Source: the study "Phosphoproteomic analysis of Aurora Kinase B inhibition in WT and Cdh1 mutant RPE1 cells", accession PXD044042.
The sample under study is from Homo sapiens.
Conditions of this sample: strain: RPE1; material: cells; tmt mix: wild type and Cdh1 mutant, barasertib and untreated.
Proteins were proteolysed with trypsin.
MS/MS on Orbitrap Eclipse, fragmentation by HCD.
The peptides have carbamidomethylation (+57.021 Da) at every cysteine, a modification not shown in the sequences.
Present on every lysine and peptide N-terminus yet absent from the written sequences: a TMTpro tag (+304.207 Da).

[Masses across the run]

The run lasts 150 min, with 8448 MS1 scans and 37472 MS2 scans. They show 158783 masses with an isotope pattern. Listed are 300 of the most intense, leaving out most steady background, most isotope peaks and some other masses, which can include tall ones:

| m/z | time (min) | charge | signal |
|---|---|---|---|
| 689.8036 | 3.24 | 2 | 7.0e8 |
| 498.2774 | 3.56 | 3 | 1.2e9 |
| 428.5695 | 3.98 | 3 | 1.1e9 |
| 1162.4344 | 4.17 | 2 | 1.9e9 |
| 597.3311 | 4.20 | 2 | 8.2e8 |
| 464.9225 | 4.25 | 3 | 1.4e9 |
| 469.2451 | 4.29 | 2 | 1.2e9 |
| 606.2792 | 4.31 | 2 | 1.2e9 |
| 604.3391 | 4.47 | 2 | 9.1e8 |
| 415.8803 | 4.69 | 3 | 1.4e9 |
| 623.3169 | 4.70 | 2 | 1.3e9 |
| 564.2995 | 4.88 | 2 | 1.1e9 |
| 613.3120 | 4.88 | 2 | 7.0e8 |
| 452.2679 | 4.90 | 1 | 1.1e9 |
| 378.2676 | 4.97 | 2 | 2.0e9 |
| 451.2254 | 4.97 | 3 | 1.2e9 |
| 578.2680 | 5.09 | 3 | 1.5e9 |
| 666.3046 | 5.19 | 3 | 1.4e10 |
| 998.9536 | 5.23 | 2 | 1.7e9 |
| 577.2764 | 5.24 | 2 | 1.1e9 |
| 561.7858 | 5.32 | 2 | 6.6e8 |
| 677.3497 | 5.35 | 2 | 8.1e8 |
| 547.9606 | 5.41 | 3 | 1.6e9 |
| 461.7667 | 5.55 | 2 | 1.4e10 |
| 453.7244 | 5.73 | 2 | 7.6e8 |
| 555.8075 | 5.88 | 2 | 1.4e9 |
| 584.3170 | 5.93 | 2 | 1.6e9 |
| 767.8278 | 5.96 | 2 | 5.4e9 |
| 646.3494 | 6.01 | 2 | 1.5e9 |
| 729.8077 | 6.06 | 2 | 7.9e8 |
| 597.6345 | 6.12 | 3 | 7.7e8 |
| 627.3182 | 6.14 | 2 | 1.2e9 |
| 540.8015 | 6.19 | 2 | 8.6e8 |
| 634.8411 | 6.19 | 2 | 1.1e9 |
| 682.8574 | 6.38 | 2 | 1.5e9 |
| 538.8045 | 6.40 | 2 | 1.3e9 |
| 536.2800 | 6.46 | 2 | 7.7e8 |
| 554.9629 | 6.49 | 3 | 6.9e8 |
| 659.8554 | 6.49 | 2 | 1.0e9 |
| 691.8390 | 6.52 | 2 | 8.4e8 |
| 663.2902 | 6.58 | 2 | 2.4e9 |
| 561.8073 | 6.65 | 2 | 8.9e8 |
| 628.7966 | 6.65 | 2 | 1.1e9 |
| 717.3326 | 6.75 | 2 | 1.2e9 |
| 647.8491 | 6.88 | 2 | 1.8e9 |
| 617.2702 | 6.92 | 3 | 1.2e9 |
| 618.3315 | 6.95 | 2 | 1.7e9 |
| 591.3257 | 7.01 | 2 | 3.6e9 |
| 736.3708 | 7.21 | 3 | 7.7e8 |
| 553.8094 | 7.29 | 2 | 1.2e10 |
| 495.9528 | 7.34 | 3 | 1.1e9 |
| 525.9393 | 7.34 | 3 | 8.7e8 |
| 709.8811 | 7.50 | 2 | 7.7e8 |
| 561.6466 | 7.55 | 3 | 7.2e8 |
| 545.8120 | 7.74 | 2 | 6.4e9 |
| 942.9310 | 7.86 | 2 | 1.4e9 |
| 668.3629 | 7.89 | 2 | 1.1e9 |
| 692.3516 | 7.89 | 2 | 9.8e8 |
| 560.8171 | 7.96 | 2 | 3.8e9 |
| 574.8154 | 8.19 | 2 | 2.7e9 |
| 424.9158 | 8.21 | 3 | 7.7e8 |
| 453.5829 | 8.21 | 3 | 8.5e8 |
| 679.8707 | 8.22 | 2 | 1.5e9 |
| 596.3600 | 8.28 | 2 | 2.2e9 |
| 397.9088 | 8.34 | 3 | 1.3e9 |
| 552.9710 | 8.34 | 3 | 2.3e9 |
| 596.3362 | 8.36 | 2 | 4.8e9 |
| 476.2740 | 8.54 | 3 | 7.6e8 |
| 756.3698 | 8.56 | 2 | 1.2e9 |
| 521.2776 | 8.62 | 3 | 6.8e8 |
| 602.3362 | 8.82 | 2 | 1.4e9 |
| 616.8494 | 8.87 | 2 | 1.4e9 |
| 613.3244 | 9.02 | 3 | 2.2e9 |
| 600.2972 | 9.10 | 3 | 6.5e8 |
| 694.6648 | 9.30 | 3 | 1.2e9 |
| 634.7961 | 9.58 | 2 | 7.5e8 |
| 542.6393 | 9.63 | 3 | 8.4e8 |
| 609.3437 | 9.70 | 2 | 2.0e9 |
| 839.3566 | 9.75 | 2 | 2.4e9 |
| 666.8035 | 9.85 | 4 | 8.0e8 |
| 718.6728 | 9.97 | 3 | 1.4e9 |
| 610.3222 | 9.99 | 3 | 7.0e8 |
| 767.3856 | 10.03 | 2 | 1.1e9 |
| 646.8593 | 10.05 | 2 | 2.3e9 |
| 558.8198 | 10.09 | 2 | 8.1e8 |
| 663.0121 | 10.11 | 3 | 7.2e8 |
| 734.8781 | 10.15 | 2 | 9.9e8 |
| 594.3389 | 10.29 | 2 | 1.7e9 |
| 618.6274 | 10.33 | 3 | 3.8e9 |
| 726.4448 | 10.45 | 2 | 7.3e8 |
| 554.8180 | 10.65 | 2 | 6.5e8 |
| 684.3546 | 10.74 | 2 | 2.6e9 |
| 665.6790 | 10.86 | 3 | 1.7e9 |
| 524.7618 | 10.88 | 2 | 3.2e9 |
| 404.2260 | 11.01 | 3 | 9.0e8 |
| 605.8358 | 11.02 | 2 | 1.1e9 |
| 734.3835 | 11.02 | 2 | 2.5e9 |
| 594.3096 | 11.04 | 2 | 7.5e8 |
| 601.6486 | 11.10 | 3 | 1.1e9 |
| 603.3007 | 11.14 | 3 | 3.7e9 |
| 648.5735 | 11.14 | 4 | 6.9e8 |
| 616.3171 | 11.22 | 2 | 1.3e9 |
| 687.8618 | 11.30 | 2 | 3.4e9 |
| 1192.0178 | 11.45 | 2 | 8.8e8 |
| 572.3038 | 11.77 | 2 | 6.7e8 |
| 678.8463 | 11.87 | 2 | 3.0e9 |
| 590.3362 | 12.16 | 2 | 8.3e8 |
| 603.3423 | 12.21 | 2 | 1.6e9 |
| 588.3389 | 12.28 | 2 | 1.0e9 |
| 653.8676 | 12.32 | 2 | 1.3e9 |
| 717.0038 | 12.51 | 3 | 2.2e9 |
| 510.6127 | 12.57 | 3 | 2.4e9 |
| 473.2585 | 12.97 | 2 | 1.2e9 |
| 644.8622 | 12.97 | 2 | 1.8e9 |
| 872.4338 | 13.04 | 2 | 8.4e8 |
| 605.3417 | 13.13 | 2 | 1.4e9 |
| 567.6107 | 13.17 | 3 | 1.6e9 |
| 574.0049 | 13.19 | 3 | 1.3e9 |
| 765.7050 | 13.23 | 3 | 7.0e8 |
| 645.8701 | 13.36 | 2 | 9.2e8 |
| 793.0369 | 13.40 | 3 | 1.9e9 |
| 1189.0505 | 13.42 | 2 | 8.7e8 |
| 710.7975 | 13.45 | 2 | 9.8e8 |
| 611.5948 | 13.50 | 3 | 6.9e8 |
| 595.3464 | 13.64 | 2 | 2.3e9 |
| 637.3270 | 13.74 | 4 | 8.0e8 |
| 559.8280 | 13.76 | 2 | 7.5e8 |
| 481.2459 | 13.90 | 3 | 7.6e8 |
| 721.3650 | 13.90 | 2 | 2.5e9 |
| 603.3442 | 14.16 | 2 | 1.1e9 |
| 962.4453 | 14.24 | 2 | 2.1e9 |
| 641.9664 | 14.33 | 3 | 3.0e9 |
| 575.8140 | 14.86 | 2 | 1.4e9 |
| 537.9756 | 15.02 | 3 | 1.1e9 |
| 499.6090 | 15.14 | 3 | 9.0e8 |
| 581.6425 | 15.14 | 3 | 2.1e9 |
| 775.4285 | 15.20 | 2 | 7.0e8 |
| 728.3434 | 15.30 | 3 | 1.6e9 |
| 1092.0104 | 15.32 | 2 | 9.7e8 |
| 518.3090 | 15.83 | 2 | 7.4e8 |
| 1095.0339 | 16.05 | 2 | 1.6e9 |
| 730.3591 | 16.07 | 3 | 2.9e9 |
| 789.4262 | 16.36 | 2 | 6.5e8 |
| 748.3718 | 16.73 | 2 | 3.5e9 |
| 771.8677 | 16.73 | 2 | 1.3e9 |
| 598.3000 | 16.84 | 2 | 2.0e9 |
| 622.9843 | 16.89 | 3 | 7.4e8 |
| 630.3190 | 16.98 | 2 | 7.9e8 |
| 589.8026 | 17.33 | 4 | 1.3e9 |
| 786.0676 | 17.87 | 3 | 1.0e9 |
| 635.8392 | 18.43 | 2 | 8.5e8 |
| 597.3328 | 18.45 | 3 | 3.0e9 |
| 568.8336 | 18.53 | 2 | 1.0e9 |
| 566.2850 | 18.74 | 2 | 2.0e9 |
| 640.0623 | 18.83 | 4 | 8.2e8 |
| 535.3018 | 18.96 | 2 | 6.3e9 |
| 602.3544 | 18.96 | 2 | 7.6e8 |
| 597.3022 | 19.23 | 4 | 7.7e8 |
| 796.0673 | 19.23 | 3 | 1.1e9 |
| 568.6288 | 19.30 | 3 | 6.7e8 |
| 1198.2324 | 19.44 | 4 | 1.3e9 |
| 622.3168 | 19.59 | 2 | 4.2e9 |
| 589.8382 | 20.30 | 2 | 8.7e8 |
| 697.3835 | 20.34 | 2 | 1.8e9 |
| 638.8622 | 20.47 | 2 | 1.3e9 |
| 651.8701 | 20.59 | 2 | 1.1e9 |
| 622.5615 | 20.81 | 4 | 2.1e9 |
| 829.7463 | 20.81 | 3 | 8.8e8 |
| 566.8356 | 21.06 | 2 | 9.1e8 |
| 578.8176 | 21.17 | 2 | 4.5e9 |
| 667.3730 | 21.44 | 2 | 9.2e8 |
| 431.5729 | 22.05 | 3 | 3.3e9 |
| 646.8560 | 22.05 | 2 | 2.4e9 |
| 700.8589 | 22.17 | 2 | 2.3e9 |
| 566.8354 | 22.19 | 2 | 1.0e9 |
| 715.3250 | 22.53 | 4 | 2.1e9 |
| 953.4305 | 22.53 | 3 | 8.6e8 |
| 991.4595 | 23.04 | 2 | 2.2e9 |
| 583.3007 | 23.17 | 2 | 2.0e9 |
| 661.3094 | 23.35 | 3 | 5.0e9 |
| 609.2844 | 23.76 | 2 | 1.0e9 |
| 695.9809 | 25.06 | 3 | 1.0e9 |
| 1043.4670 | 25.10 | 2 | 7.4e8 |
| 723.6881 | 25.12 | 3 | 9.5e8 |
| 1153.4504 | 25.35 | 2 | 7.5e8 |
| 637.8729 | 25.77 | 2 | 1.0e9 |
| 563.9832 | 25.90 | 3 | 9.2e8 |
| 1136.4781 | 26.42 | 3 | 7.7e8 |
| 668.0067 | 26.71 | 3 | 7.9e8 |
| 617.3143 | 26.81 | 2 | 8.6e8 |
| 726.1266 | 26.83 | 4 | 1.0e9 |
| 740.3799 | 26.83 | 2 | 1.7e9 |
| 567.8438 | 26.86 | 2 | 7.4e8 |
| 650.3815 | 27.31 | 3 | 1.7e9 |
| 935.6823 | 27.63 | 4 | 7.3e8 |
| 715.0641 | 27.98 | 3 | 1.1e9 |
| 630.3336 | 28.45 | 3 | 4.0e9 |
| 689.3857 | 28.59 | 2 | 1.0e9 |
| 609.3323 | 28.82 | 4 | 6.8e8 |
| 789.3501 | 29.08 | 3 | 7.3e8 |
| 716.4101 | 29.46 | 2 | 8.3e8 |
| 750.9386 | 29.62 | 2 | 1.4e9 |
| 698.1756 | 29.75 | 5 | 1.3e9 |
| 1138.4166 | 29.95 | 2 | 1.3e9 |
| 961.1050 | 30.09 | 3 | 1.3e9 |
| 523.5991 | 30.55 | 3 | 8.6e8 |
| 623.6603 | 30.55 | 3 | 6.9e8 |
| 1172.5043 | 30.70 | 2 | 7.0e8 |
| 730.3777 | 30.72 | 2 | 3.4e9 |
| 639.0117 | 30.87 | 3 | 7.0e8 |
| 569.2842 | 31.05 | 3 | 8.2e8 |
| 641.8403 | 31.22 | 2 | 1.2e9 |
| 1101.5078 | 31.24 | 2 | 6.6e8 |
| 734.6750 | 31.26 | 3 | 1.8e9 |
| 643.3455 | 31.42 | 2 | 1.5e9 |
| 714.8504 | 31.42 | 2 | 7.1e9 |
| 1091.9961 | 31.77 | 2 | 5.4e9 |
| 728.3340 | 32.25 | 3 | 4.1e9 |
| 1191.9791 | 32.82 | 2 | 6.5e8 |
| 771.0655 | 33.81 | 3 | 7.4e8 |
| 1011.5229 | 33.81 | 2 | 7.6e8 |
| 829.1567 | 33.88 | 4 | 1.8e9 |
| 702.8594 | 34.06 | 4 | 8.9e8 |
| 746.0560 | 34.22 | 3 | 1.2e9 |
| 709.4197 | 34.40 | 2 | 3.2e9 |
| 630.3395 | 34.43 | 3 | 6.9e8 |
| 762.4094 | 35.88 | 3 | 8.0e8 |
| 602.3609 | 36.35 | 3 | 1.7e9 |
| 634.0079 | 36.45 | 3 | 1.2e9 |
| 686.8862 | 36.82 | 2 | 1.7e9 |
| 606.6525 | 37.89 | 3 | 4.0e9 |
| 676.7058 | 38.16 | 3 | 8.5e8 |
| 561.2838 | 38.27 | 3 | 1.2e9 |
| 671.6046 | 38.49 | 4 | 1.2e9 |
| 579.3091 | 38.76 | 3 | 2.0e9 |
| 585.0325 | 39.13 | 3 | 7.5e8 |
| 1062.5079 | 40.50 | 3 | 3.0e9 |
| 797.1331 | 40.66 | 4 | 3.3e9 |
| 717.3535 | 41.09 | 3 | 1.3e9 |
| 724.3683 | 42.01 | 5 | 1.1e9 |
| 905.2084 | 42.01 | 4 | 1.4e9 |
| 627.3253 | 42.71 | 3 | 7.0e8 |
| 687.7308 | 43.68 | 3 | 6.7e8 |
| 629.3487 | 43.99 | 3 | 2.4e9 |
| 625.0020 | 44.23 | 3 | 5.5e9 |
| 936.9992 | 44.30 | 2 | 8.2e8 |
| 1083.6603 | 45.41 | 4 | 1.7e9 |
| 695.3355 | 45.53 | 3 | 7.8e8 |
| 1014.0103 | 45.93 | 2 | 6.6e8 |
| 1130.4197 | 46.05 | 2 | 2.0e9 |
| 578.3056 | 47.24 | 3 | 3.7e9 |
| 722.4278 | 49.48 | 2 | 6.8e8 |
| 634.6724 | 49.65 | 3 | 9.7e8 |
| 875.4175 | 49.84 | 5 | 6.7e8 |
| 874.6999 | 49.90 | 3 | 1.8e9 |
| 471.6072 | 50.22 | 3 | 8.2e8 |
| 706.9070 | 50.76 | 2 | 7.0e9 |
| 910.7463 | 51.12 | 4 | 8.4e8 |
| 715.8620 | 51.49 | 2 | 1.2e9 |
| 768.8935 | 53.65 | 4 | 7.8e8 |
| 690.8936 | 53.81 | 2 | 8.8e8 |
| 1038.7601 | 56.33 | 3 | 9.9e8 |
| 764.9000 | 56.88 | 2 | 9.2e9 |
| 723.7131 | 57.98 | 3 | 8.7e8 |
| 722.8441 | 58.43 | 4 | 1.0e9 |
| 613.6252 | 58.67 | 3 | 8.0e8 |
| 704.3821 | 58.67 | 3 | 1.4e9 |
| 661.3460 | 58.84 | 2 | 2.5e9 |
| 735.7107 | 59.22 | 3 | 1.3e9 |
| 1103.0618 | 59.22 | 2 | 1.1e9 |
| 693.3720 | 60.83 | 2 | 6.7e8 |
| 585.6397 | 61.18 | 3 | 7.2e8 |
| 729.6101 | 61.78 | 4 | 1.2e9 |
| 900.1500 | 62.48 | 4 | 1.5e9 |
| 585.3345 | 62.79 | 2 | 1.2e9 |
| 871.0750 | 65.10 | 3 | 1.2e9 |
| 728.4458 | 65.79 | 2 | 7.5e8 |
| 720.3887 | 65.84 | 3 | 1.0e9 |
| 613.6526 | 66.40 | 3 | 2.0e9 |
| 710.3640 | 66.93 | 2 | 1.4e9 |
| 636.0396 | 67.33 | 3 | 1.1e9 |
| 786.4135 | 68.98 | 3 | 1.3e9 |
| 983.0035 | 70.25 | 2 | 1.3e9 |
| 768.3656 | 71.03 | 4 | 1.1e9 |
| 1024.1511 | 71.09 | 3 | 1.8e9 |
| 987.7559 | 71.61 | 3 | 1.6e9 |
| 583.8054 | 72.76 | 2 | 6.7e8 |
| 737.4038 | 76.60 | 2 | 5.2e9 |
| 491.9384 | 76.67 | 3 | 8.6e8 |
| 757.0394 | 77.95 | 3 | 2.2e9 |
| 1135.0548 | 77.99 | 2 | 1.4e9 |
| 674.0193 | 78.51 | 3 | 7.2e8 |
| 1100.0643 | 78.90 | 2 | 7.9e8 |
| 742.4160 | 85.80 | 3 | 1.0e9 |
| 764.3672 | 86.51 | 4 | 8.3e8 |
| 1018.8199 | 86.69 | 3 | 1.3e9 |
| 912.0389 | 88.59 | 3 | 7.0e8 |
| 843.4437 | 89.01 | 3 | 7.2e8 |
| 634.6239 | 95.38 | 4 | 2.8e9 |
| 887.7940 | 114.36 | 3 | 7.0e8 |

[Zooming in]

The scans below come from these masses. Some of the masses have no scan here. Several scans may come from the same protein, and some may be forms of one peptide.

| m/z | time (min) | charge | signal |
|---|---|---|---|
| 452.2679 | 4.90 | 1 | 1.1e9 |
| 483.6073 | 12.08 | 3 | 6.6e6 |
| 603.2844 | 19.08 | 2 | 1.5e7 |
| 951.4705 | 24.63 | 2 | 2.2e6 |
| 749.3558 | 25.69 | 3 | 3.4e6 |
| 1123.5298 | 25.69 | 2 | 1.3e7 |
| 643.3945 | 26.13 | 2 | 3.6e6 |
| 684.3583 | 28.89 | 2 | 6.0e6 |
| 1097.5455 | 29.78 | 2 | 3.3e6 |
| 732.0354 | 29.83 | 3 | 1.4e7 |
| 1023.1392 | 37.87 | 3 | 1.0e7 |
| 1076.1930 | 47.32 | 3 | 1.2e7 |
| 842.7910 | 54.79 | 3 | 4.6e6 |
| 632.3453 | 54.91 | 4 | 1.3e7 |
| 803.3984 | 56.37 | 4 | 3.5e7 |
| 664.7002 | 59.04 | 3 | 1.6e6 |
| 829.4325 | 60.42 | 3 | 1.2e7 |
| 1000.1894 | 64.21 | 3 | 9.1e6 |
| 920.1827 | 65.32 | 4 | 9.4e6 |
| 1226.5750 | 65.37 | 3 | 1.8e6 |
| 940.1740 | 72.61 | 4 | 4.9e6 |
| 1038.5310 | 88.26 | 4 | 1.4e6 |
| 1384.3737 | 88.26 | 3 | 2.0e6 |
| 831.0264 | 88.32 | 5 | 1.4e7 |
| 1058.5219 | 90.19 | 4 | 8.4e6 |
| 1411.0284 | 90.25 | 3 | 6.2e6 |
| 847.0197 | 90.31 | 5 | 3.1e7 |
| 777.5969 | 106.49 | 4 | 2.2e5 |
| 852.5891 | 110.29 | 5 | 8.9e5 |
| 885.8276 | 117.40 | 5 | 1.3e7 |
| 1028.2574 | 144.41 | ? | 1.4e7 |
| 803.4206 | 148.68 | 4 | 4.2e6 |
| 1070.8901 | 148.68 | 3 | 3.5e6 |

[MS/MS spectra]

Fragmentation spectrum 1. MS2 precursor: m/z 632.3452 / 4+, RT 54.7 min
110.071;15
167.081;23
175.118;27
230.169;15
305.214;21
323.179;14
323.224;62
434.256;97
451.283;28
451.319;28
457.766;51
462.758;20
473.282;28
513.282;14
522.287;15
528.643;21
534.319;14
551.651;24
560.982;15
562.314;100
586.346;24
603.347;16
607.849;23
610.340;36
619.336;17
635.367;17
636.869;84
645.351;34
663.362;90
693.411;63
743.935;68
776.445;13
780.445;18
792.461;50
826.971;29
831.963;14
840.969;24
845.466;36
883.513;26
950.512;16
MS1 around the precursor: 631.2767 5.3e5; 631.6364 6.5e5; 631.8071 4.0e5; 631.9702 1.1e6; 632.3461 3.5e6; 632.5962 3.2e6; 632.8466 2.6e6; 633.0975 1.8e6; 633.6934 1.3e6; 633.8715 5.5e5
Sequence: EDLARAT[Phospho]LITITNNIGSIAR
Probability correct: 0.25
Also possible: EDLARATLITITNNIGS[Phospho]IAR (prob. 0.20); LAQM[Oxidation]ERENQQLEREK (prob. 0.05)
Peak assignments (first sequence):
* 175.12 = y1
* 305.21 = cleaved tag
* 434.26 = b1
* 522.29 = b7-H3PO4(2+)
* 607.85 = precursor-H3PO4(4+)
* 635.37 = b9-H3PO4(2+)
* 636.87 = y12(2+)
* 693.41 = y13(2+)

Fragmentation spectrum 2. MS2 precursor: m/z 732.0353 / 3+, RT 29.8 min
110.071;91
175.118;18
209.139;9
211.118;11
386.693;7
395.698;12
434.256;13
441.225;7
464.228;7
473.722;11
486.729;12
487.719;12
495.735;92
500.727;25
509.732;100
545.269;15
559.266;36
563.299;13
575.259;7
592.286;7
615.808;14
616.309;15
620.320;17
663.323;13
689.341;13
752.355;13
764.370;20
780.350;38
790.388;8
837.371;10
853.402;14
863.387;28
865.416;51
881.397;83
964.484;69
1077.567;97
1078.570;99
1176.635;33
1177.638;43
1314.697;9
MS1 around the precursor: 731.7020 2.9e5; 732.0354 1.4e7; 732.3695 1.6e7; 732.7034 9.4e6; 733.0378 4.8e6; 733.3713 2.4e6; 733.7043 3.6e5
Sequence: EEGCTHVIVTTACGSLR
Probability correct: 0.99
Peak assignments:
* 110.07 = Imm-H
* 175.12 = y1
* 434.26 = b1
* 500.73 = b6-H2O(2+)
* 509.73 = b6(2+)
* 559.27 = b7(2+)
* 563.30 = b2
* 575.26 = y5-NH3
* 592.29 = y5
* 615.81 = b8(2+)
* 616.31 = b8(2+) 13C
* 620.32 = b3
* 663.32 = y6
* 752.36 = a4
* 764.37 = y7
* 780.35 = b4
* 853.40 = a5
* 863.39 = b5-H2O
* 865.42 = y8
* 881.40 = b5
* 964.48 = y9
* 1077.57 = y10
* 1078.57 = y10 13C
* 1176.64 = y11
* 1177.64 = y11 13C

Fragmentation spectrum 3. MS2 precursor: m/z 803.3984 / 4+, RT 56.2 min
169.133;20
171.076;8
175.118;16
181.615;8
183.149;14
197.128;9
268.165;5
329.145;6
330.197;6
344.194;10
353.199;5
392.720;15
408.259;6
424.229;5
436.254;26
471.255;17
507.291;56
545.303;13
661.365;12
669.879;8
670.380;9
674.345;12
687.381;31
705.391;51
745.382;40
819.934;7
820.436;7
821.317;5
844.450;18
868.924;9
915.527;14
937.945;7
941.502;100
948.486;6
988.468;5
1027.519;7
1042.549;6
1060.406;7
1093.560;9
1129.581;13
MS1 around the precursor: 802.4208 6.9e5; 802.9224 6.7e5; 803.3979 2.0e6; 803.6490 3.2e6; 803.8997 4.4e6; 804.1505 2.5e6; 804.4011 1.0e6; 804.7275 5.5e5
Sequence: MAPTPIPTRS[Phospho]PSDSSTASTPVAEQIER
Probability correct: 0.75
Also possible: MAPTPIPT[Phospho]RSPSDSSTASTPVAEQIER (prob. 0.10)
Peak assignments (first sequence):
* 169.13 = int. PV-CO
* 175.12 = y1
* 197.13 = int. PV
* 268.17 = int. PVA
* 329.15 = int. AEQ
* 408.26 = a1
* 436.25 = b1
* 471.26 = y8(2+)
* 507.29 = b2
* 545.30 = y4
* 669.88 = b10-H3PO4(2+)
* 670.38 = b10-H3PO4(2+) 13C
* 674.35 = y5
* 687.38 = b4-H2O
* 705.39 = b4
* 745.38 = y6
* 844.45 = y7
* 915.53 = b6
* 941.50 = y8
* 1042.55 = y9
* 1129.58 = y10

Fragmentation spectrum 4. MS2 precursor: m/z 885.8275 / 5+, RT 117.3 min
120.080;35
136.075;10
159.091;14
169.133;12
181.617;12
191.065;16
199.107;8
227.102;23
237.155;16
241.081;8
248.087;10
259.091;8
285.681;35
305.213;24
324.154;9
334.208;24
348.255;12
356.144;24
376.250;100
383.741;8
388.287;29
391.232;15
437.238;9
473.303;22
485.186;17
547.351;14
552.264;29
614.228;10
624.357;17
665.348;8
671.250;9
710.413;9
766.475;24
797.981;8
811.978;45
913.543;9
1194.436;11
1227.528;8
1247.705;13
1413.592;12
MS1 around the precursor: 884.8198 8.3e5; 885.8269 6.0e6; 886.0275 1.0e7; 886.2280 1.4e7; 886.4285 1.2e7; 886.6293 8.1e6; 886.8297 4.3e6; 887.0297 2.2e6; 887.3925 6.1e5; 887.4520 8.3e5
Sequence: APPPVFYNKPPEIDITCWDADPVPEEEEGFEGGD
Probability correct: 0.60
Peak assignments:
* 120.08 = Imm-F
* 136.08 = Imm-Y
* 159.09 = Imm-W
* 191.07 = y2
* 199.11 = int. PE-CO
* 227.10 = int. PE
* 241.08 = int. EE-H2O
* 248.09 = y3
* 259.09 = int. EE
* 305.21 = cleaved tag
* 324.15 = int. PPE
* 348.26 = a1
* 356.14 = int. PEE
* 376.25 = b1
* 391.23 = int. PPPV
* 437.24 = int. PPEI
* 473.30 = b2
* 485.19 = int. PEEE
* 547.35 = int. NK
* 552.26 = int. PPEID
* 614.23 = int. PEEEE
* 665.35 = int. PPEIDI
* 671.25 = int. PEEEEG
* 710.41 = int. YNK
* 766.48 = b5
* 811.98 = b9(2+)
* 913.54 = b6
* 1194.44 = y11

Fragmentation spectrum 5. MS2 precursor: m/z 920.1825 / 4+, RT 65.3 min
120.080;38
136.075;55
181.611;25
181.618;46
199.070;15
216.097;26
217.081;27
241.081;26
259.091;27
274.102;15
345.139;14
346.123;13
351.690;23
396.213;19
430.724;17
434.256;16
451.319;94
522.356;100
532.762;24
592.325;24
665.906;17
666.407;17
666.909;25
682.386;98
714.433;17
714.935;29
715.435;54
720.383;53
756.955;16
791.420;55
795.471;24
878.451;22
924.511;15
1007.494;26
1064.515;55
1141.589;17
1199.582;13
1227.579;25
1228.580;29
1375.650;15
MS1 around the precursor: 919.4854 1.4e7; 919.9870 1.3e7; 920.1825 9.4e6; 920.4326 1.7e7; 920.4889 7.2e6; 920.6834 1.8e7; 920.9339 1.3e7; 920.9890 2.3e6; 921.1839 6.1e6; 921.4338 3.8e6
Sequence: EGTQASEGYFSQSQEEEFAQSEELCAK
Probability correct: 0.99
Peak assignments:
* 120.08 = Imm-F
* 136.08 = Imm-Y
* 199.07 = int. SE-H2O
* 216.10 = int. SQ
* 217.08 = int. SE
* 241.08 = int. EE-H2O
* 259.09 = int. EE
* 274.10 = int. SEG
* 345.14 = int. SQE
* 346.12 = int. SEE
* 434.26 = b1
* 451.32 = y1
* 522.36 = y2
* 592.33 = b3
* 682.39 = y3
* 720.38 = b4
* 791.42 = b5
* 795.47 = y4
* 878.45 = b6
* 924.51 = y5
* 1007.49 = b7
* 1064.52 = b8
* 1199.58 = a9
* 1227.58 = b9
* 1228.58 = b9 13C

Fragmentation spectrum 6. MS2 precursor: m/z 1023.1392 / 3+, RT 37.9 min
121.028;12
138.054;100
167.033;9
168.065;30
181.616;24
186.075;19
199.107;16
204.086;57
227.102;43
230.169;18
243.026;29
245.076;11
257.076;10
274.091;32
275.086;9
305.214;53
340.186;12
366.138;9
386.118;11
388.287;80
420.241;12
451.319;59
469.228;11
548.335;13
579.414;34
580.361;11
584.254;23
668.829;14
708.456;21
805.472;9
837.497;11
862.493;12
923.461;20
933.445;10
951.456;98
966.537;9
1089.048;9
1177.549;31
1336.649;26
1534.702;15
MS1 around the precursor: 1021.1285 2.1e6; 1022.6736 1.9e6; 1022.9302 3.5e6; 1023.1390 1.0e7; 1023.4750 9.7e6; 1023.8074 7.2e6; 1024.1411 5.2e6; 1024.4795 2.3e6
Sequence: none found

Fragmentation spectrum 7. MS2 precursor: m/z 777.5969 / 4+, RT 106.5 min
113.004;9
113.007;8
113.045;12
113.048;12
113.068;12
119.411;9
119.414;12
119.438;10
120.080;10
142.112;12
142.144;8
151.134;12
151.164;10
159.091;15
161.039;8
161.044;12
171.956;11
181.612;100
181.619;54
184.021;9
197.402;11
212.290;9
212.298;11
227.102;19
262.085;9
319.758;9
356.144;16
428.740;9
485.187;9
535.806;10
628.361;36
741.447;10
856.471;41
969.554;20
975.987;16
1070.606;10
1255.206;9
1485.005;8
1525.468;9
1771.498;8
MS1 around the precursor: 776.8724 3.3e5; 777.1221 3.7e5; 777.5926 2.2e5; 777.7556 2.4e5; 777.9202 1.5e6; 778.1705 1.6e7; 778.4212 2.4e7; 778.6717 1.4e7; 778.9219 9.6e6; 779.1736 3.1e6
Sequence: PPEIDITCWDADPVPEEEEGFEGGD
Probability correct: 0.60
Peak assignments:
* 120.08 = Imm-F
* 159.09 = Imm-W
* 356.14 = int. PEE
* 485.19 = int. PEEE
* 628.36 = b3
* 741.45 = b4
* 856.47 = b5
* 969.55 = b6
* 1070.61 = b7

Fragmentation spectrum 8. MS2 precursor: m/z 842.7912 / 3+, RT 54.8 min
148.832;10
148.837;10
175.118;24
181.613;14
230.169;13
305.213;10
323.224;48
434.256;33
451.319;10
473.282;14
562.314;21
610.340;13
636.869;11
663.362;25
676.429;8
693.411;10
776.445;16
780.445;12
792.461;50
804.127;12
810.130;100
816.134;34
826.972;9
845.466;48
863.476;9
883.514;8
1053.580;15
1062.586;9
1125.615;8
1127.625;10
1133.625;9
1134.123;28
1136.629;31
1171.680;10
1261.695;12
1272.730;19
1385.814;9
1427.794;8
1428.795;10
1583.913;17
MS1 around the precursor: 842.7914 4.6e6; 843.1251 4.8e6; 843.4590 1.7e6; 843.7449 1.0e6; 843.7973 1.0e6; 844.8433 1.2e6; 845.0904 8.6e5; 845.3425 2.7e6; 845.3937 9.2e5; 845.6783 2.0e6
Sequence: EDLARAT[Phospho]LITITNNIGSIAR
Probability correct: 0.55
Peak assignments:
* 175.12 = y1
* 305.21 = cleaved tag
* 434.26 = b1
* 636.87 = y12(2+)
* 693.41 = y13(2+)
* 810.13 = precursor-H3PO4(3+)
* 1272.73 = y12
* 1385.81 = y13

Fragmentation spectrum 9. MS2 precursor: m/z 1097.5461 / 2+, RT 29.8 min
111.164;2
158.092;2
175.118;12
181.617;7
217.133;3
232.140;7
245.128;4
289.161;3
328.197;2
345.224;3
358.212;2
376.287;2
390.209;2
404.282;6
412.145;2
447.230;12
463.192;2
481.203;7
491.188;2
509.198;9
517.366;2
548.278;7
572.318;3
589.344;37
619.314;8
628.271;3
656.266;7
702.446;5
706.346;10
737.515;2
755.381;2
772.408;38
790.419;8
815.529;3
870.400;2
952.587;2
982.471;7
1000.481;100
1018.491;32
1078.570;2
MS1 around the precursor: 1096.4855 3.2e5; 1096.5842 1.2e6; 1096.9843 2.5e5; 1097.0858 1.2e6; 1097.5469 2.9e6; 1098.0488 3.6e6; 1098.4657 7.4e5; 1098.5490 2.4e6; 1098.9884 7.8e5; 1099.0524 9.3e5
Sequence: EEGCTHVIVTTACGSLR
Probability correct: 0.60
Also possible: VLQGMVDDGSDDRPAGTR selected as M+1 (prob. 0.15)
Peak assignments (first sequence):
* 158.09 = y1-NH3
* 175.12 = y1
* 358.21 = y3-NH3

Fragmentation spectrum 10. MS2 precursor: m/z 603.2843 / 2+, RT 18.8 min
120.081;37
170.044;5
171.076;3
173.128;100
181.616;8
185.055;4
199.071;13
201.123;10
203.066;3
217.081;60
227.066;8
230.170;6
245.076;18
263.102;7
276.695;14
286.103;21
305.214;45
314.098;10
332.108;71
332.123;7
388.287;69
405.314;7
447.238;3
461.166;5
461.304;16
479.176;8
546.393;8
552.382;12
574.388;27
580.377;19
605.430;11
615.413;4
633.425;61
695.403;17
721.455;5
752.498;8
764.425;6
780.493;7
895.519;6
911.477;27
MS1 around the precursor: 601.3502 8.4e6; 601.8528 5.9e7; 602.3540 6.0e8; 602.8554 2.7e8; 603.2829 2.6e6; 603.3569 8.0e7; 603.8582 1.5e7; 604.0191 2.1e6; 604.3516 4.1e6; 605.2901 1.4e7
Sequence: not identified

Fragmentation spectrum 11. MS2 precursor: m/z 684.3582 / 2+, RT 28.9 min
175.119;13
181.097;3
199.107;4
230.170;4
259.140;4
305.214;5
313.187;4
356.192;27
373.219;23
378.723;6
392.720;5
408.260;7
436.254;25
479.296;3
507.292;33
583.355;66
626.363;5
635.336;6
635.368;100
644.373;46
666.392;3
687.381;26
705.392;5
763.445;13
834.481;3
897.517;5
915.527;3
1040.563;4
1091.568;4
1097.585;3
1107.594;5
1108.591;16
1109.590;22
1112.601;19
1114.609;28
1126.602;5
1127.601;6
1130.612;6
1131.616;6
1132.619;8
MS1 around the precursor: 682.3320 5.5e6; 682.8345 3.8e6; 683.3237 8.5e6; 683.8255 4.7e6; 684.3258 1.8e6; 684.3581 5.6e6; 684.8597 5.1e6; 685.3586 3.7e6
Sequence: MAPT[Phospho]PIPTR
Probability correct: 0.99
Peak assignments:
* 175.12 = y1
* 181.10 = int. PT-H2O
* 199.11 = int. PT
* 259.14 = y2-NH3
* 305.21 = cleaved tag
* 356.19 = y3-NH3
* 373.22 = y3
* 408.26 = a1
* 436.25 = b1
* 479.30 = a2
* 507.29 = b2
* 583.36 = y5
* 635.37 = precursor-H3PO4(2+)
* 666.39 = y6-H3PO4
* 687.38 = b4-H3PO4
* 763.45 = y7-H3PO4
* 834.48 = y8-H3PO4
* 897.52 = b6-H3PO4

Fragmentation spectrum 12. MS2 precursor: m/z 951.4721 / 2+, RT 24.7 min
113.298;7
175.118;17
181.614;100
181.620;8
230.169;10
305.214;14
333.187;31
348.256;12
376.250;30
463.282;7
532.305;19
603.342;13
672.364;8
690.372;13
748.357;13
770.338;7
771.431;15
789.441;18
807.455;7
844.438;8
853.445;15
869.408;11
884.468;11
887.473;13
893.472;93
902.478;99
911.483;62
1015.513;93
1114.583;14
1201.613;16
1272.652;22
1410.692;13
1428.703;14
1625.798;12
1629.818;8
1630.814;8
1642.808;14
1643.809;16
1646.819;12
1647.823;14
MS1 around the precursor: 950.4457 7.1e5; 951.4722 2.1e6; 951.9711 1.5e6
Sequence: ASS[Phospho]ASVPAVGASAEGTR
Probability correct: 0.99
Peak assignments:
* 175.12 = y1
* 305.21 = cleaved tag
* 333.19 = y3
* 348.26 = a1
* 376.25 = b1
* 463.28 = b2
* 532.31 = b3-H3PO4
* 603.34 = b4-H3PO4
* 690.37 = b5-H3PO4
* 748.36 = y8
* 770.34 = b5-H2O
* 789.44 = b6-H3PO4
* 869.41 = b6-H2O
* 902.48 = precursor-H3PO4(2+)
* 1015.51 = y11
* 1114.58 = y12
* 1201.61 = y13
* 1272.65 = y14
* 1428.70 = y16-H3PO4

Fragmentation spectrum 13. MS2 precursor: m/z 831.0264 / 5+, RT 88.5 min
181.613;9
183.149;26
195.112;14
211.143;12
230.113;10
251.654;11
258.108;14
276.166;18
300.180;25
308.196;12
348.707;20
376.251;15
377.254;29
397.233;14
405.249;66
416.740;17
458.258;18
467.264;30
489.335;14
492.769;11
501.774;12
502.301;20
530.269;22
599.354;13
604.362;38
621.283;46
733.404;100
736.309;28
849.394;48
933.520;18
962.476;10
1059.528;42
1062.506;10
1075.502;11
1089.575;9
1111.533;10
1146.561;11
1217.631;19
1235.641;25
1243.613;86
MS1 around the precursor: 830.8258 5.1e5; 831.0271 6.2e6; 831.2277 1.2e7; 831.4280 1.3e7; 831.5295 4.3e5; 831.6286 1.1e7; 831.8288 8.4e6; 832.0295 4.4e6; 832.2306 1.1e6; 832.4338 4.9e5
Sequence: ALDEVTSSQPPPLPPPPPPAQETQEPSPILDSEETR
Probability correct: 0.90
Peak assignments:
* 183.15 = int. PL-CO
* 195.11 = int. PP
* 211.14 = int. PL
* 230.11 = int. TQ
* 258.11 = int. QE
* 276.17 = y2
* 308.20 = int. PPL
* 376.25 = b1
* 405.25 = int. PPPL
* 489.34 = b2
* 502.30 = int. PPPLP
* 530.27 = y9(2+)
* 599.35 = int. PPPLPP
* 604.36 = b3
* 621.28 = y5
* 733.40 = b4
* 736.31 = y6
* 849.39 = y7
* 933.52 = b6
* 962.48 = y8
* 1059.53 = y9
* 1062.51 = y19(2+)
* 1089.58 = b8-H2O
* 1146.56 = y10
* 1217.63 = b9-H2O
* 1235.64 = b9
* 1243.61 = y11

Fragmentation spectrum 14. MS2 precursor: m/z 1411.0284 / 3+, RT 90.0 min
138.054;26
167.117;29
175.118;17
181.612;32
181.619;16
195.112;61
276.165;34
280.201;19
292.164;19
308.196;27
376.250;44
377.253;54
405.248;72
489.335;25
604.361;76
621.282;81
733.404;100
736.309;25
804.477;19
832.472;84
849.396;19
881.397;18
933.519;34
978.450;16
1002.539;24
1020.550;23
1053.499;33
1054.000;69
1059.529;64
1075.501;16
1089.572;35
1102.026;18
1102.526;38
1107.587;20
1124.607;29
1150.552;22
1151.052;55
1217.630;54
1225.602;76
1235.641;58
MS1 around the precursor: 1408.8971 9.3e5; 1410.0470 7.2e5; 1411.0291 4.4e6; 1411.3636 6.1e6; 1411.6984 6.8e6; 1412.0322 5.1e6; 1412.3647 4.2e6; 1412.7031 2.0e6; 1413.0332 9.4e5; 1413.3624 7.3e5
Compared with scan 13, the neutral mass is about 79.97 Da heavier. Recurring here: scan 13's b4, b6, b9, y2, y5, y6, y7 and y9.
Sequence: ALDEVTSSQPPPLPPPPPPAQETQEPS[Phospho]PILDSEETR
Probability correct: 0.99
Peak assignments:
* 167.12 = int. PP-CO
* 175.12 = y1
* 195.11 = int. PP
* 276.17 = y2
* 292.16 = int. PPP
* 308.20 = int. PPL
* 376.25 = b1
* 405.25 = int. PPPL
* 489.34 = b2
* 604.36 = b3
* 621.28 = y5
* 733.40 = b4
* 736.31 = y6
* 804.48 = a5
* 832.47 = b5
* 849.40 = y7
* 933.52 = b6
* 1002.54 = b7-H2O
* 1020.55 = b7
* 1053.50 = y19-H3PO4(2+)
* 1054.00 = y19-H3PO4(2+) 13C
* 1059.53 = y9
* 1089.57 = b8-H2O
* 1102.03 = y20-H3PO4(2+)
* 1102.53 = y20-H3PO4(2+) 13C
* 1107.59 = b8
* 1150.55 = y21-H3PO4(2+)
* 1151.05 = y21-H3PO4(2+) 13C
* 1217.63 = b9-H2O
* 1225.60 = y11-H3PO4
* 1235.64 = b9

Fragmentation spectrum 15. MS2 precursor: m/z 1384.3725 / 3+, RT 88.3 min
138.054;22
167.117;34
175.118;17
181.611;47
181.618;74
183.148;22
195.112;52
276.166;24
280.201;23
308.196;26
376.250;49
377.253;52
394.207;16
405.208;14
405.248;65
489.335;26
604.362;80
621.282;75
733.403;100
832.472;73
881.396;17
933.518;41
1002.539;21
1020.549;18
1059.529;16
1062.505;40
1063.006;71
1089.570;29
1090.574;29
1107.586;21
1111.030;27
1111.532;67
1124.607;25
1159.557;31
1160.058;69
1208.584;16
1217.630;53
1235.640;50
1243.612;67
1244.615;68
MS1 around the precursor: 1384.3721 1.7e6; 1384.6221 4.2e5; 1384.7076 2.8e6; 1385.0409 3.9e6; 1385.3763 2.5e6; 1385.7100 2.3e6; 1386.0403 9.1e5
The same neutral mass as scan 13, at another charge and at about the same time. The peaks in common include that scan's b4, b6, b9, y2, y5, y9, y11 and y19(2+).
Sequence: ALDEVTSSQPPPLPPPPPPAQETQEPSPILDSEETR
Probability correct: 0.99
Peak assignments:
* 167.12 = int. PP-CO
* 175.12 = y1
* 195.11 = int. PP
* 276.17 = y2
* 308.20 = int. PPL
* 376.25 = b1
* 394.21 = int. PPAQ
* 405.21 = y3
* 405.25 = int. PPPL
* 489.34 = b2
* 604.36 = b3
* 621.28 = y5
* 733.40 = b4
* 832.47 = b5
* 933.52 = b6
* 1002.54 = b7-H2O
* 1020.55 = b7
* 1059.53 = y9
* 1062.51 = y19(2+)
* 1063.01 = y19(2+) 13C
* 1089.57 = b8-H2O
* 1090.57 = b8-H2O 13C
* 1107.59 = b8
* 1111.03 = y20(2+)
* 1111.53 = y20(2+) 13C
* 1159.56 = y21(2+)
* 1160.06 = y21(2+) 13C
* 1217.63 = b9-H2O
* 1235.64 = b9
* 1243.61 = y11
* 1244.62 = y11 13C

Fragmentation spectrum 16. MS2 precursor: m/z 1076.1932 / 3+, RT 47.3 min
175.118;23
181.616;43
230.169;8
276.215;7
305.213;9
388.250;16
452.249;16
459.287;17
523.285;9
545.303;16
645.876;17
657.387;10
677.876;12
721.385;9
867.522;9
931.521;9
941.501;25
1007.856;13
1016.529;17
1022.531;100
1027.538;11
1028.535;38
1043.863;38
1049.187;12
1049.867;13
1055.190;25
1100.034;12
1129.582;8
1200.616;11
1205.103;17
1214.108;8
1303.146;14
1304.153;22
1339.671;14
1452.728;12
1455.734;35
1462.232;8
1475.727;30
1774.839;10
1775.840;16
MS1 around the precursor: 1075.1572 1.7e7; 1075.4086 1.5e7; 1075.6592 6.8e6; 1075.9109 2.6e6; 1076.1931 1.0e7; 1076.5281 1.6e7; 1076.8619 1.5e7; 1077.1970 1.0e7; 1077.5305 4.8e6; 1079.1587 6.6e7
Sequence: M[Oxidation]APTPIPTRS[Phospho]PSDSSTASTPVAEQIER
Probability correct: 0.80
Also possible: M[Oxidation]APTPIPT[Phospho]RSPSDSSTASTPVAEQIER (prob. 0.10)
Peak assignments (first sequence):
* 175.12 = y1
* 305.21 = cleaved tag
* 452.25 = b1
* 459.29 = b2-CH4SO
* 523.29 = b2
* 545.30 = y4
* 657.39 = b4-CH4SO
* 677.88 = b10-H3PO4(2+)
* 721.39 = b4
* 867.52 = b6-CH4SO
* 931.52 = b6
* 941.50 = y8
* 1129.58 = y10
* 1200.62 = y11
* 1452.73 = b10
* 1475.73 = y14
* 1774.84 = y17
* 1775.84 = y17 13C

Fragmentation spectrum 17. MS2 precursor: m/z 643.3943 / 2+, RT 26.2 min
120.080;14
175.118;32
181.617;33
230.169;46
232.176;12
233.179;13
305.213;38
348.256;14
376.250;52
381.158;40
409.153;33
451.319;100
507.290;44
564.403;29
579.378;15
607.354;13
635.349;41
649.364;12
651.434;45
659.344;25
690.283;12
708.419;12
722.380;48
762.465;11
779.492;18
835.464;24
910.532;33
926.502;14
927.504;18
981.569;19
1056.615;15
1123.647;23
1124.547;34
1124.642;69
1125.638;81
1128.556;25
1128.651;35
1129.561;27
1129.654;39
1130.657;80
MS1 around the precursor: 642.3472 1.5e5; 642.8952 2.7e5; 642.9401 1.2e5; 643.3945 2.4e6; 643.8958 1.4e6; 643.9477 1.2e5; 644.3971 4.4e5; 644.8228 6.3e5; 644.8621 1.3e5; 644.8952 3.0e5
Sequence: AM[Oxidation]GAALK
Probability correct: 0.95
Peak assignments:
* 305.21 = cleaved tag
* 348.26 = a1
* 376.25 = b1
* 451.32 = y1
* 564.40 = y2
* 722.38 = b5
* 835.46 = b6
* 910.53 = y6

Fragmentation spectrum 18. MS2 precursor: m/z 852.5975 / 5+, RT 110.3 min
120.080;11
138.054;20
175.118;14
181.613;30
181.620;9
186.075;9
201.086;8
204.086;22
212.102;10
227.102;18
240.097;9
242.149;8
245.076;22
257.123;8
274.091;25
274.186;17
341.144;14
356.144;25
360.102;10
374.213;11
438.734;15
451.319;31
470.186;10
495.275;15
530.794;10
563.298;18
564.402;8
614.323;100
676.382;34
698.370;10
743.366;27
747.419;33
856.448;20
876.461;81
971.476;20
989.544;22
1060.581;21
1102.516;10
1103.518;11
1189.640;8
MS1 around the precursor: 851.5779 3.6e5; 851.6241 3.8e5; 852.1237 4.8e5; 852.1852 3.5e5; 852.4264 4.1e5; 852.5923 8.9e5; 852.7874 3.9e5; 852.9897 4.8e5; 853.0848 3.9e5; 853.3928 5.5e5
Sequence: EELAELAQQVNPEEIQLGEDEDEDEMDLEPNEVR
Probability correct: 0.90
Peak assignments:
* 175.12 = y1
* 201.09 = int. AE
* 212.10 = int. NP
* 227.10 = int. PE
* 242.15 = int. IQ
* 245.08 = int. ED
* 257.12 = int. QQ
* 274.19 = y2
* 341.14 = int. NPE
* 356.14 = int. PEE
* 360.10 = int. DED
* 470.19 = int. NPEE
* 563.30 = b2
* 614.32 = y5
* 676.38 = b3
* 743.37 = y6
* 747.42 = b4
* 856.45 = y7
* 876.46 = b5
* 971.48 = y8
* 989.54 = b6
* 1060.58 = b7
* 1102.52 = y9
* 1103.52 = y9 13C

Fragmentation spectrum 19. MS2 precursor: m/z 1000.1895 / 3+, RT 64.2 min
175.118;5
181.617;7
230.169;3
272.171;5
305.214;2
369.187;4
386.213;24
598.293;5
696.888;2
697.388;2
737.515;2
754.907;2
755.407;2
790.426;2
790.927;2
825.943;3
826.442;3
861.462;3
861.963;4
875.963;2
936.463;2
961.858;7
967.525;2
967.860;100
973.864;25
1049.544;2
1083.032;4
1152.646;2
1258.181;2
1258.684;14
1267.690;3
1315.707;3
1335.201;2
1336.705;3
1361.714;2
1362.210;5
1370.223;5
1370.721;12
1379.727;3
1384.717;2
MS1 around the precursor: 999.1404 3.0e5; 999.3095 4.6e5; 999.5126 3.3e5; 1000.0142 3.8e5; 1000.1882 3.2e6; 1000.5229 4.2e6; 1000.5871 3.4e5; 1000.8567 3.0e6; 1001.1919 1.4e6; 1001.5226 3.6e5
Sequence: KS[Phospho]ESEVEEAAAIIAQRPDNPR
Probability correct: 0.55
Also possible: KSES[Phospho]EVEEAAAIIAQRPDNPR (prob. 0.35)
Peak assignments (first sequence):
* 175.12 = y1
* 272.17 = y2
* 305.21 = cleaved tag
* 369.19 = y3-NH3
* 386.21 = y3
* 598.29 = y5
* 696.89 = y13(2+)
* 697.39 = y13(2+) 13C
* 737.52 = b1
* 754.91 = b8-H3PO4(2+)
* 755.41 = b8-H3PO4(2+) 13C
* 790.43 = b9-H3PO4(2+)
* 790.93 = b9-H3PO4(2+) 13C
* 861.46 = b11-H3PO4(2+)
* 861.96 = b11-H3PO4(2+) 13C
* 936.46 = y8-NH3
* 967.53 = precursor-H3PO4(3+)
* 1049.54 = y9-NH3
* 1258.18 = b18-H3PO4(2+)

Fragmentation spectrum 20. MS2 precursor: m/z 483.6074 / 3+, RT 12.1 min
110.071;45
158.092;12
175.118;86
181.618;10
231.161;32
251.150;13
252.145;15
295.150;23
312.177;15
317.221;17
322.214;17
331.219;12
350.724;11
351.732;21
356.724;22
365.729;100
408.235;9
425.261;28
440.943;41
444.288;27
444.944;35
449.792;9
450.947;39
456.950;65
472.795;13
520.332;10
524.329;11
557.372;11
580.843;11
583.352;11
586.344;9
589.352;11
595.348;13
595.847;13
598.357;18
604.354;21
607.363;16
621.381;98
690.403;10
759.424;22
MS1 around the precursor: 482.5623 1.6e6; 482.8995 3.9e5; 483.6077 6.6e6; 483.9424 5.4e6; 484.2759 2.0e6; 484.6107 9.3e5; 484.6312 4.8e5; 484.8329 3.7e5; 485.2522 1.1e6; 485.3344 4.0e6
Sequence: RLSS[Phospho]PVLHR
Probability correct: 0.95
Peak assignments:
* 110.07 = Imm-H
* 158.09 = y1-NH3
* 175.12 = y1
* 231.16 = b1(2+)
* 251.15 = int. LH
* 295.15 = y2-NH3
* 312.18 = y2
* 322.21 = b3-H2O(2+)
* 331.22 = b3(2+)
* 365.73 = b4-H3PO4(2+)
* 408.24 = y3-NH3
* 425.26 = y3
* 450.95 = precursor-H3PO4(3+)
* 520.33 = b7-H3PO4(2+)
* 524.33 = y4
* 557.37 = b2-NH3
* 604.35 = y5-NH3
* 621.38 = y5
* 690.40 = y6-H3PO4

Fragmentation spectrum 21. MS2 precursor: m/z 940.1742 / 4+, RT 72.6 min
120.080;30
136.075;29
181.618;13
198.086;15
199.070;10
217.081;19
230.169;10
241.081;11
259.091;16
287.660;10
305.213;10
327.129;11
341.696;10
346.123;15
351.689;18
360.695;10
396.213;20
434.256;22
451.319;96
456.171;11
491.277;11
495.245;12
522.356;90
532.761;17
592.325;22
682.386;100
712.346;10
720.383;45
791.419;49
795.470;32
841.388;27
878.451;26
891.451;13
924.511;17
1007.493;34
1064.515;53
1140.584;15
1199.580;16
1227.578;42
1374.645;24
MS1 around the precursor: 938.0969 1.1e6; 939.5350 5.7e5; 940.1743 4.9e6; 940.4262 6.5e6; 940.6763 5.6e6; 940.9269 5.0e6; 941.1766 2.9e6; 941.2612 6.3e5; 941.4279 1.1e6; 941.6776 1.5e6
Compared with scan 5, the neutral mass is about 79.97 Da heavier. Recurring here: scan 5's b7, b8, b9, y1, y2, y3, y4 and y5.
Sequence: EGTQASEGYFSQS[Phospho]QEEEFAQSEELCAK
Probability correct: 0.65
Also possible: EGTQASEGYFS[Phospho]QSQEEEFAQSEELCAK (prob. 0.30)
Peak assignments (first sequence):
* 120.08 = Imm-F
* 136.08 = Imm-Y
* 199.07 = int. SE-H2O
* 217.08 = int. SE
* 241.08 = int. EE-H2O
* 259.09 = int. EE
* 305.21 = cleaved tag
* 341.70 = y3(2+)
* 346.12 = int. SEE
* 434.26 = b1
* 451.32 = y1
* 491.28 = b2
* 522.36 = y2
* 592.33 = b3
* 682.39 = y3
* 720.38 = b4
* 791.42 = b5
* 795.47 = y4
* 878.45 = b6
* 924.51 = y5
* 1007.49 = b7
* 1064.52 = b8
* 1140.58 = y7
* 1199.58 = a9
* 1227.58 = b9
* 1374.65 = b10

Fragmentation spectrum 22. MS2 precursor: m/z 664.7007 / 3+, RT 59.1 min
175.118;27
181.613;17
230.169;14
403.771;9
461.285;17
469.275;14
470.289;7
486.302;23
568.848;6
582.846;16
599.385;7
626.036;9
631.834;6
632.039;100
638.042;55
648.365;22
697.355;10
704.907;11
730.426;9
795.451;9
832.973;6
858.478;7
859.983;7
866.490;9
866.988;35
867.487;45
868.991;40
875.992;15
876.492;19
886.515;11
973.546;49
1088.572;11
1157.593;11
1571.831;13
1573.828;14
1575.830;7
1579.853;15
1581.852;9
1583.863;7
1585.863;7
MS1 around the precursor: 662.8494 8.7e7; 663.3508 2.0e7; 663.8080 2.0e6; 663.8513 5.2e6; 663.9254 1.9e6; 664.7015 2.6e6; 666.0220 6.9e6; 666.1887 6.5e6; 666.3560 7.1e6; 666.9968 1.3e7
Sequence: KS[Phospho]DSGVMLPTLR
Probability correct: 0.99
Peak assignments:
* 175.12 = y1
* 403.77 = b2-H3PO4(2+)
* 461.29 = b3-H3PO4(2+)
* 469.28 = y4-NH3
* 486.30 = y4
* 582.85 = b6-H3PO4(2+)
* 599.39 = y5
* 631.83 = b6(2+)
* 632.04 = precursor-H3PO4(3+)
* 648.37 = b7-H3PO4(2+)
* 697.36 = b7(2+)
* 704.91 = b8-H3PO4(2+)
* 730.43 = y6
* 886.52 = y8
* 973.55 = y9
* 1088.57 = y10
* 1157.59 = y11-H3PO4

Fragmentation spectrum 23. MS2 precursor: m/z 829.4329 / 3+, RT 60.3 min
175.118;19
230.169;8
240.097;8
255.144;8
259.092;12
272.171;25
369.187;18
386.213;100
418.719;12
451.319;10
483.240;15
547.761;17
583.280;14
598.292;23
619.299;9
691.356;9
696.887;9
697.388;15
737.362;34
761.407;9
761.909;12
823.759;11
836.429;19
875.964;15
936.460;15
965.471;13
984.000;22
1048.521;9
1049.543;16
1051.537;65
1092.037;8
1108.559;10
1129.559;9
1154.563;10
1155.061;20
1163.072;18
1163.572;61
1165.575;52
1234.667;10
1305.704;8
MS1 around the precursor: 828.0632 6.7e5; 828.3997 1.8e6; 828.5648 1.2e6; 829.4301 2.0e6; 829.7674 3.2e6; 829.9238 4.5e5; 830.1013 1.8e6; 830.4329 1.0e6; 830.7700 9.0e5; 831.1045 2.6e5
Sequence: SESEVEEAAAIIAQRPDNPR
Probability correct: 0.90
Peak assignments:
* 175.12 = y1
* 255.14 = y2-NH3
* 259.09 = int. EE
* 272.17 = y2
* 369.19 = y3-NH3
* 386.21 = y3
* 598.29 = y5
* 696.89 = y13(2+)
* 697.39 = y13(2+) 13C
* 737.36 = b4
* 761.41 = y14(2+)
* 761.91 = y14(2+) 13C
* 823.76 = precursor-NH3(3+)
* 836.43 = b5
* 936.46 = y8-NH3
* 965.47 = b6
* 1049.54 = y9-NH3

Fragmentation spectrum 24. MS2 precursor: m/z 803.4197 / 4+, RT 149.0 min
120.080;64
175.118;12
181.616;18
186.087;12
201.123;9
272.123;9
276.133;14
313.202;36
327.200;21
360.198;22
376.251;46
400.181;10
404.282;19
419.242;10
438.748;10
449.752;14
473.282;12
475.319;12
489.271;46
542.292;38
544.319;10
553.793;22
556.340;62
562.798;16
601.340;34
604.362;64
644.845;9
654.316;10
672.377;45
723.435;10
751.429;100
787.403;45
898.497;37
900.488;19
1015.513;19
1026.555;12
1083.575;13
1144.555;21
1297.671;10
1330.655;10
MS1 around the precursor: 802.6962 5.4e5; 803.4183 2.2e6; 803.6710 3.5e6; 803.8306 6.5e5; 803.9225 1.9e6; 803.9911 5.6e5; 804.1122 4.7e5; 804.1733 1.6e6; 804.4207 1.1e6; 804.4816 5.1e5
Sequence: VAEFFQGVDVIVNASSVEDIDAGAIGQR
Probability correct: 0.99
Peak assignments:
* 120.08 = Imm-F
* 175.12 = y1
* 186.09 = int. QG
* 272.12 = int. GVD
* 276.13 = int. FQ
* 327.20 = int. IVN
* 360.20 = y3
* 400.18 = int. QGVD
* 404.28 = b1
* 473.28 = y4
* 475.32 = b2
* 544.32 = y5
* 601.34 = y6
* 604.36 = b3
* 672.38 = y7
* 723.44 = a4
* 751.43 = b4
* 787.40 = y8
* 898.50 = b5
* 900.49 = y9
* 1015.51 = y10
* 1026.56 = b6
* 1083.58 = b7
* 1144.56 = y11
* 1297.67 = b9
* 1330.66 = y13

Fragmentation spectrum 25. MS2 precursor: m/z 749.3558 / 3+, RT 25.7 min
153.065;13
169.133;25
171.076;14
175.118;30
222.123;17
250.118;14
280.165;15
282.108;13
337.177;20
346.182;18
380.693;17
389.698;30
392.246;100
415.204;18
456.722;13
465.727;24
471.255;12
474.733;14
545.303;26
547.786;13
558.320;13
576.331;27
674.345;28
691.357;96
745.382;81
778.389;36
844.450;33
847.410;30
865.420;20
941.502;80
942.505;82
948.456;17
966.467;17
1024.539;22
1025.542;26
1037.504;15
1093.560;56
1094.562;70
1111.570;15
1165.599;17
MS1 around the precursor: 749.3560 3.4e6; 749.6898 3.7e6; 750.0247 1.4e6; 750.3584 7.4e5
Sequence: SPSDSSTAST[Phospho]PVAEQIER
Probability correct: 0.90
Also possible: SPSDSSTAS[Phospho]TPVAEQIER (prob. 0.05)
Peak assignments (first sequence):
* 175.12 = y1
* 392.25 = b1
* 471.26 = y8(2+)
* 545.30 = y4
* 558.32 = b3-H2O
* 576.33 = b3
* 674.35 = y5
* 691.36 = b4
* 745.38 = y6
* 778.39 = b5
* 844.45 = y7
* 847.41 = b6-H2O
* 865.42 = b6
* 941.50 = y8
* 942.51 = y8 13C
* 948.46 = b7-H2O
* 966.47 = b7
* 1024.54 = y9-H3PO4
* 1025.54 = y9-H3PO4 13C
* 1037.50 = b8
* 1111.57 = y10-H3PO4

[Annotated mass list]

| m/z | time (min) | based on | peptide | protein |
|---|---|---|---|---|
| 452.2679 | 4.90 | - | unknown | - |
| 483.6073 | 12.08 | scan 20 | RLSS[Phospho]PVLHR | DBN1 |
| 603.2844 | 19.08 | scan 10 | unknown | - |
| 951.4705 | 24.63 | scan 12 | ASS[Phospho]ASVPAVGASAEGTR | PANK2 |
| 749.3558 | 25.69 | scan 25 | SPSDSSTAST[Phospho]PVAEQIER (site uncertain) | DBN1 |
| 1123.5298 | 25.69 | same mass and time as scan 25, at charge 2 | SPSDSSTAST[Phospho]PVAEQIER (site uncertain) | DBN1 |
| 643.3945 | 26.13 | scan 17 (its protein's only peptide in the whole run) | AM[Oxidation]GAALK | PLP2 (rests on one peptide) |
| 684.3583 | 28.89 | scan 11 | MAPT[Phospho]PIPTR | DBN1 |
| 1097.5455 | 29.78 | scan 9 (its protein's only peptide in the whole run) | EEGCTHVIVTTACGSLR (uncertain) | MTAP, if the peptide is right (rests on one peptide) |
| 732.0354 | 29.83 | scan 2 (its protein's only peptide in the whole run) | EEGCTHVIVTTACGSLR | MTAP (rests on one peptide) |
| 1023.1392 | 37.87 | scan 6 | unknown | - |
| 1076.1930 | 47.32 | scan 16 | M[Oxidation]APTPIPTRS[Phospho]PSDSSTASTPVAEQIER (site uncertain) | DBN1 |
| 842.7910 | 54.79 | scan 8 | EDLARAT[Phospho]LITITNNIGSIAR (uncertain) | PANK2, if the peptide is right |
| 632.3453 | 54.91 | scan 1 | EDLARAT[Phospho]LITITNNIGSIAR (only a guess) | PANK2, if the peptide is right |
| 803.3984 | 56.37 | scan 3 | MAPTPIPTRS[Phospho]PSDSSTASTPVAEQIER (site uncertain) | DBN1 |
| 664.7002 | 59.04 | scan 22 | KS[Phospho]DSGVMLPTLR | DENND5B |
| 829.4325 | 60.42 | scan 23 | SESEVEEAAAIIAQRPDNPR | DBN1 |
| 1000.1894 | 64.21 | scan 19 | KS[Phospho]ESEVEEAAAIIAQRPDNPR (site uncertain) | DBN1 |
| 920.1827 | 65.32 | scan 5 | EGTQASEGYFSQSQEEEFAQSEELCAK | DBN1 |
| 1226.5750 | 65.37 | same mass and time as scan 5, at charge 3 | EGTQASEGYFSQSQEEEFAQSEELCAK | DBN1 |
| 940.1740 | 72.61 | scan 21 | EGTQASEGYFSQS[Phospho]QEEEFAQSEELCAK (site uncertain) | DBN1 |
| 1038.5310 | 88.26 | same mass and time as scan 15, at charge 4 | ALDEVTSSQPPPLPPPPPPAQETQEPSPILDSEETR | DBN1 |
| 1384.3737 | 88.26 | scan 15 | ALDEVTSSQPPPLPPPPPPAQETQEPSPILDSEETR | DBN1 |
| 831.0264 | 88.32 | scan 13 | ALDEVTSSQPPPLPPPPPPAQETQEPSPILDSEETR | DBN1 |
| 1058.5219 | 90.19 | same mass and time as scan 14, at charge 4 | ALDEVTSSQPPPLPPPPPPAQETQEPS[Phospho]PILDSEETR | DBN1 |
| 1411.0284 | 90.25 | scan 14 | ALDEVTSSQPPPLPPPPPPAQETQEPS[Phospho]PILDSEETR | DBN1 |
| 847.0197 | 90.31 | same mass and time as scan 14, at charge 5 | ALDEVTSSQPPPLPPPPPPAQETQEPS[Phospho]PILDSEETR | DBN1 |
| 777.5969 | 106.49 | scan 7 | PPEIDITCWDADPVPEEEEGFEGGD (uncertain) | DBN1, if the peptide is right |
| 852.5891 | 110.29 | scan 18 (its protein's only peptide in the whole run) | EELAELAQQVNPEEIQLGEDEDEDEMDLEPNEVR | XAB2 (rests on one peptide) |
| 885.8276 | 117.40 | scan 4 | APPPVFYNKPPEIDITCWDADPVPEEEEGFEGGD (uncertain) | DBN1, if the peptide is right |
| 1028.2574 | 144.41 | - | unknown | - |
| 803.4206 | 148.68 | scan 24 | VAEFFQGVDVIVNASSVEDIDAGAIGQR | DBN1 |
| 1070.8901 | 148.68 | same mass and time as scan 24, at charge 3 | VAEFFQGVDVIVNASSVEDIDAGAIGQR | DBN1 |

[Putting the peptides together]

- Scans 3, 5, 11, 13, 14, 15, 16, 19, 20, 21, 23, 24 and 25: 9 peptides of Drebrin (DBN1, Q16643). These scans cover residues 105-132, 139-147, 271-291, 328-390 and 589-615 of its 649 residues. Scans 4 and 7 may belong here too.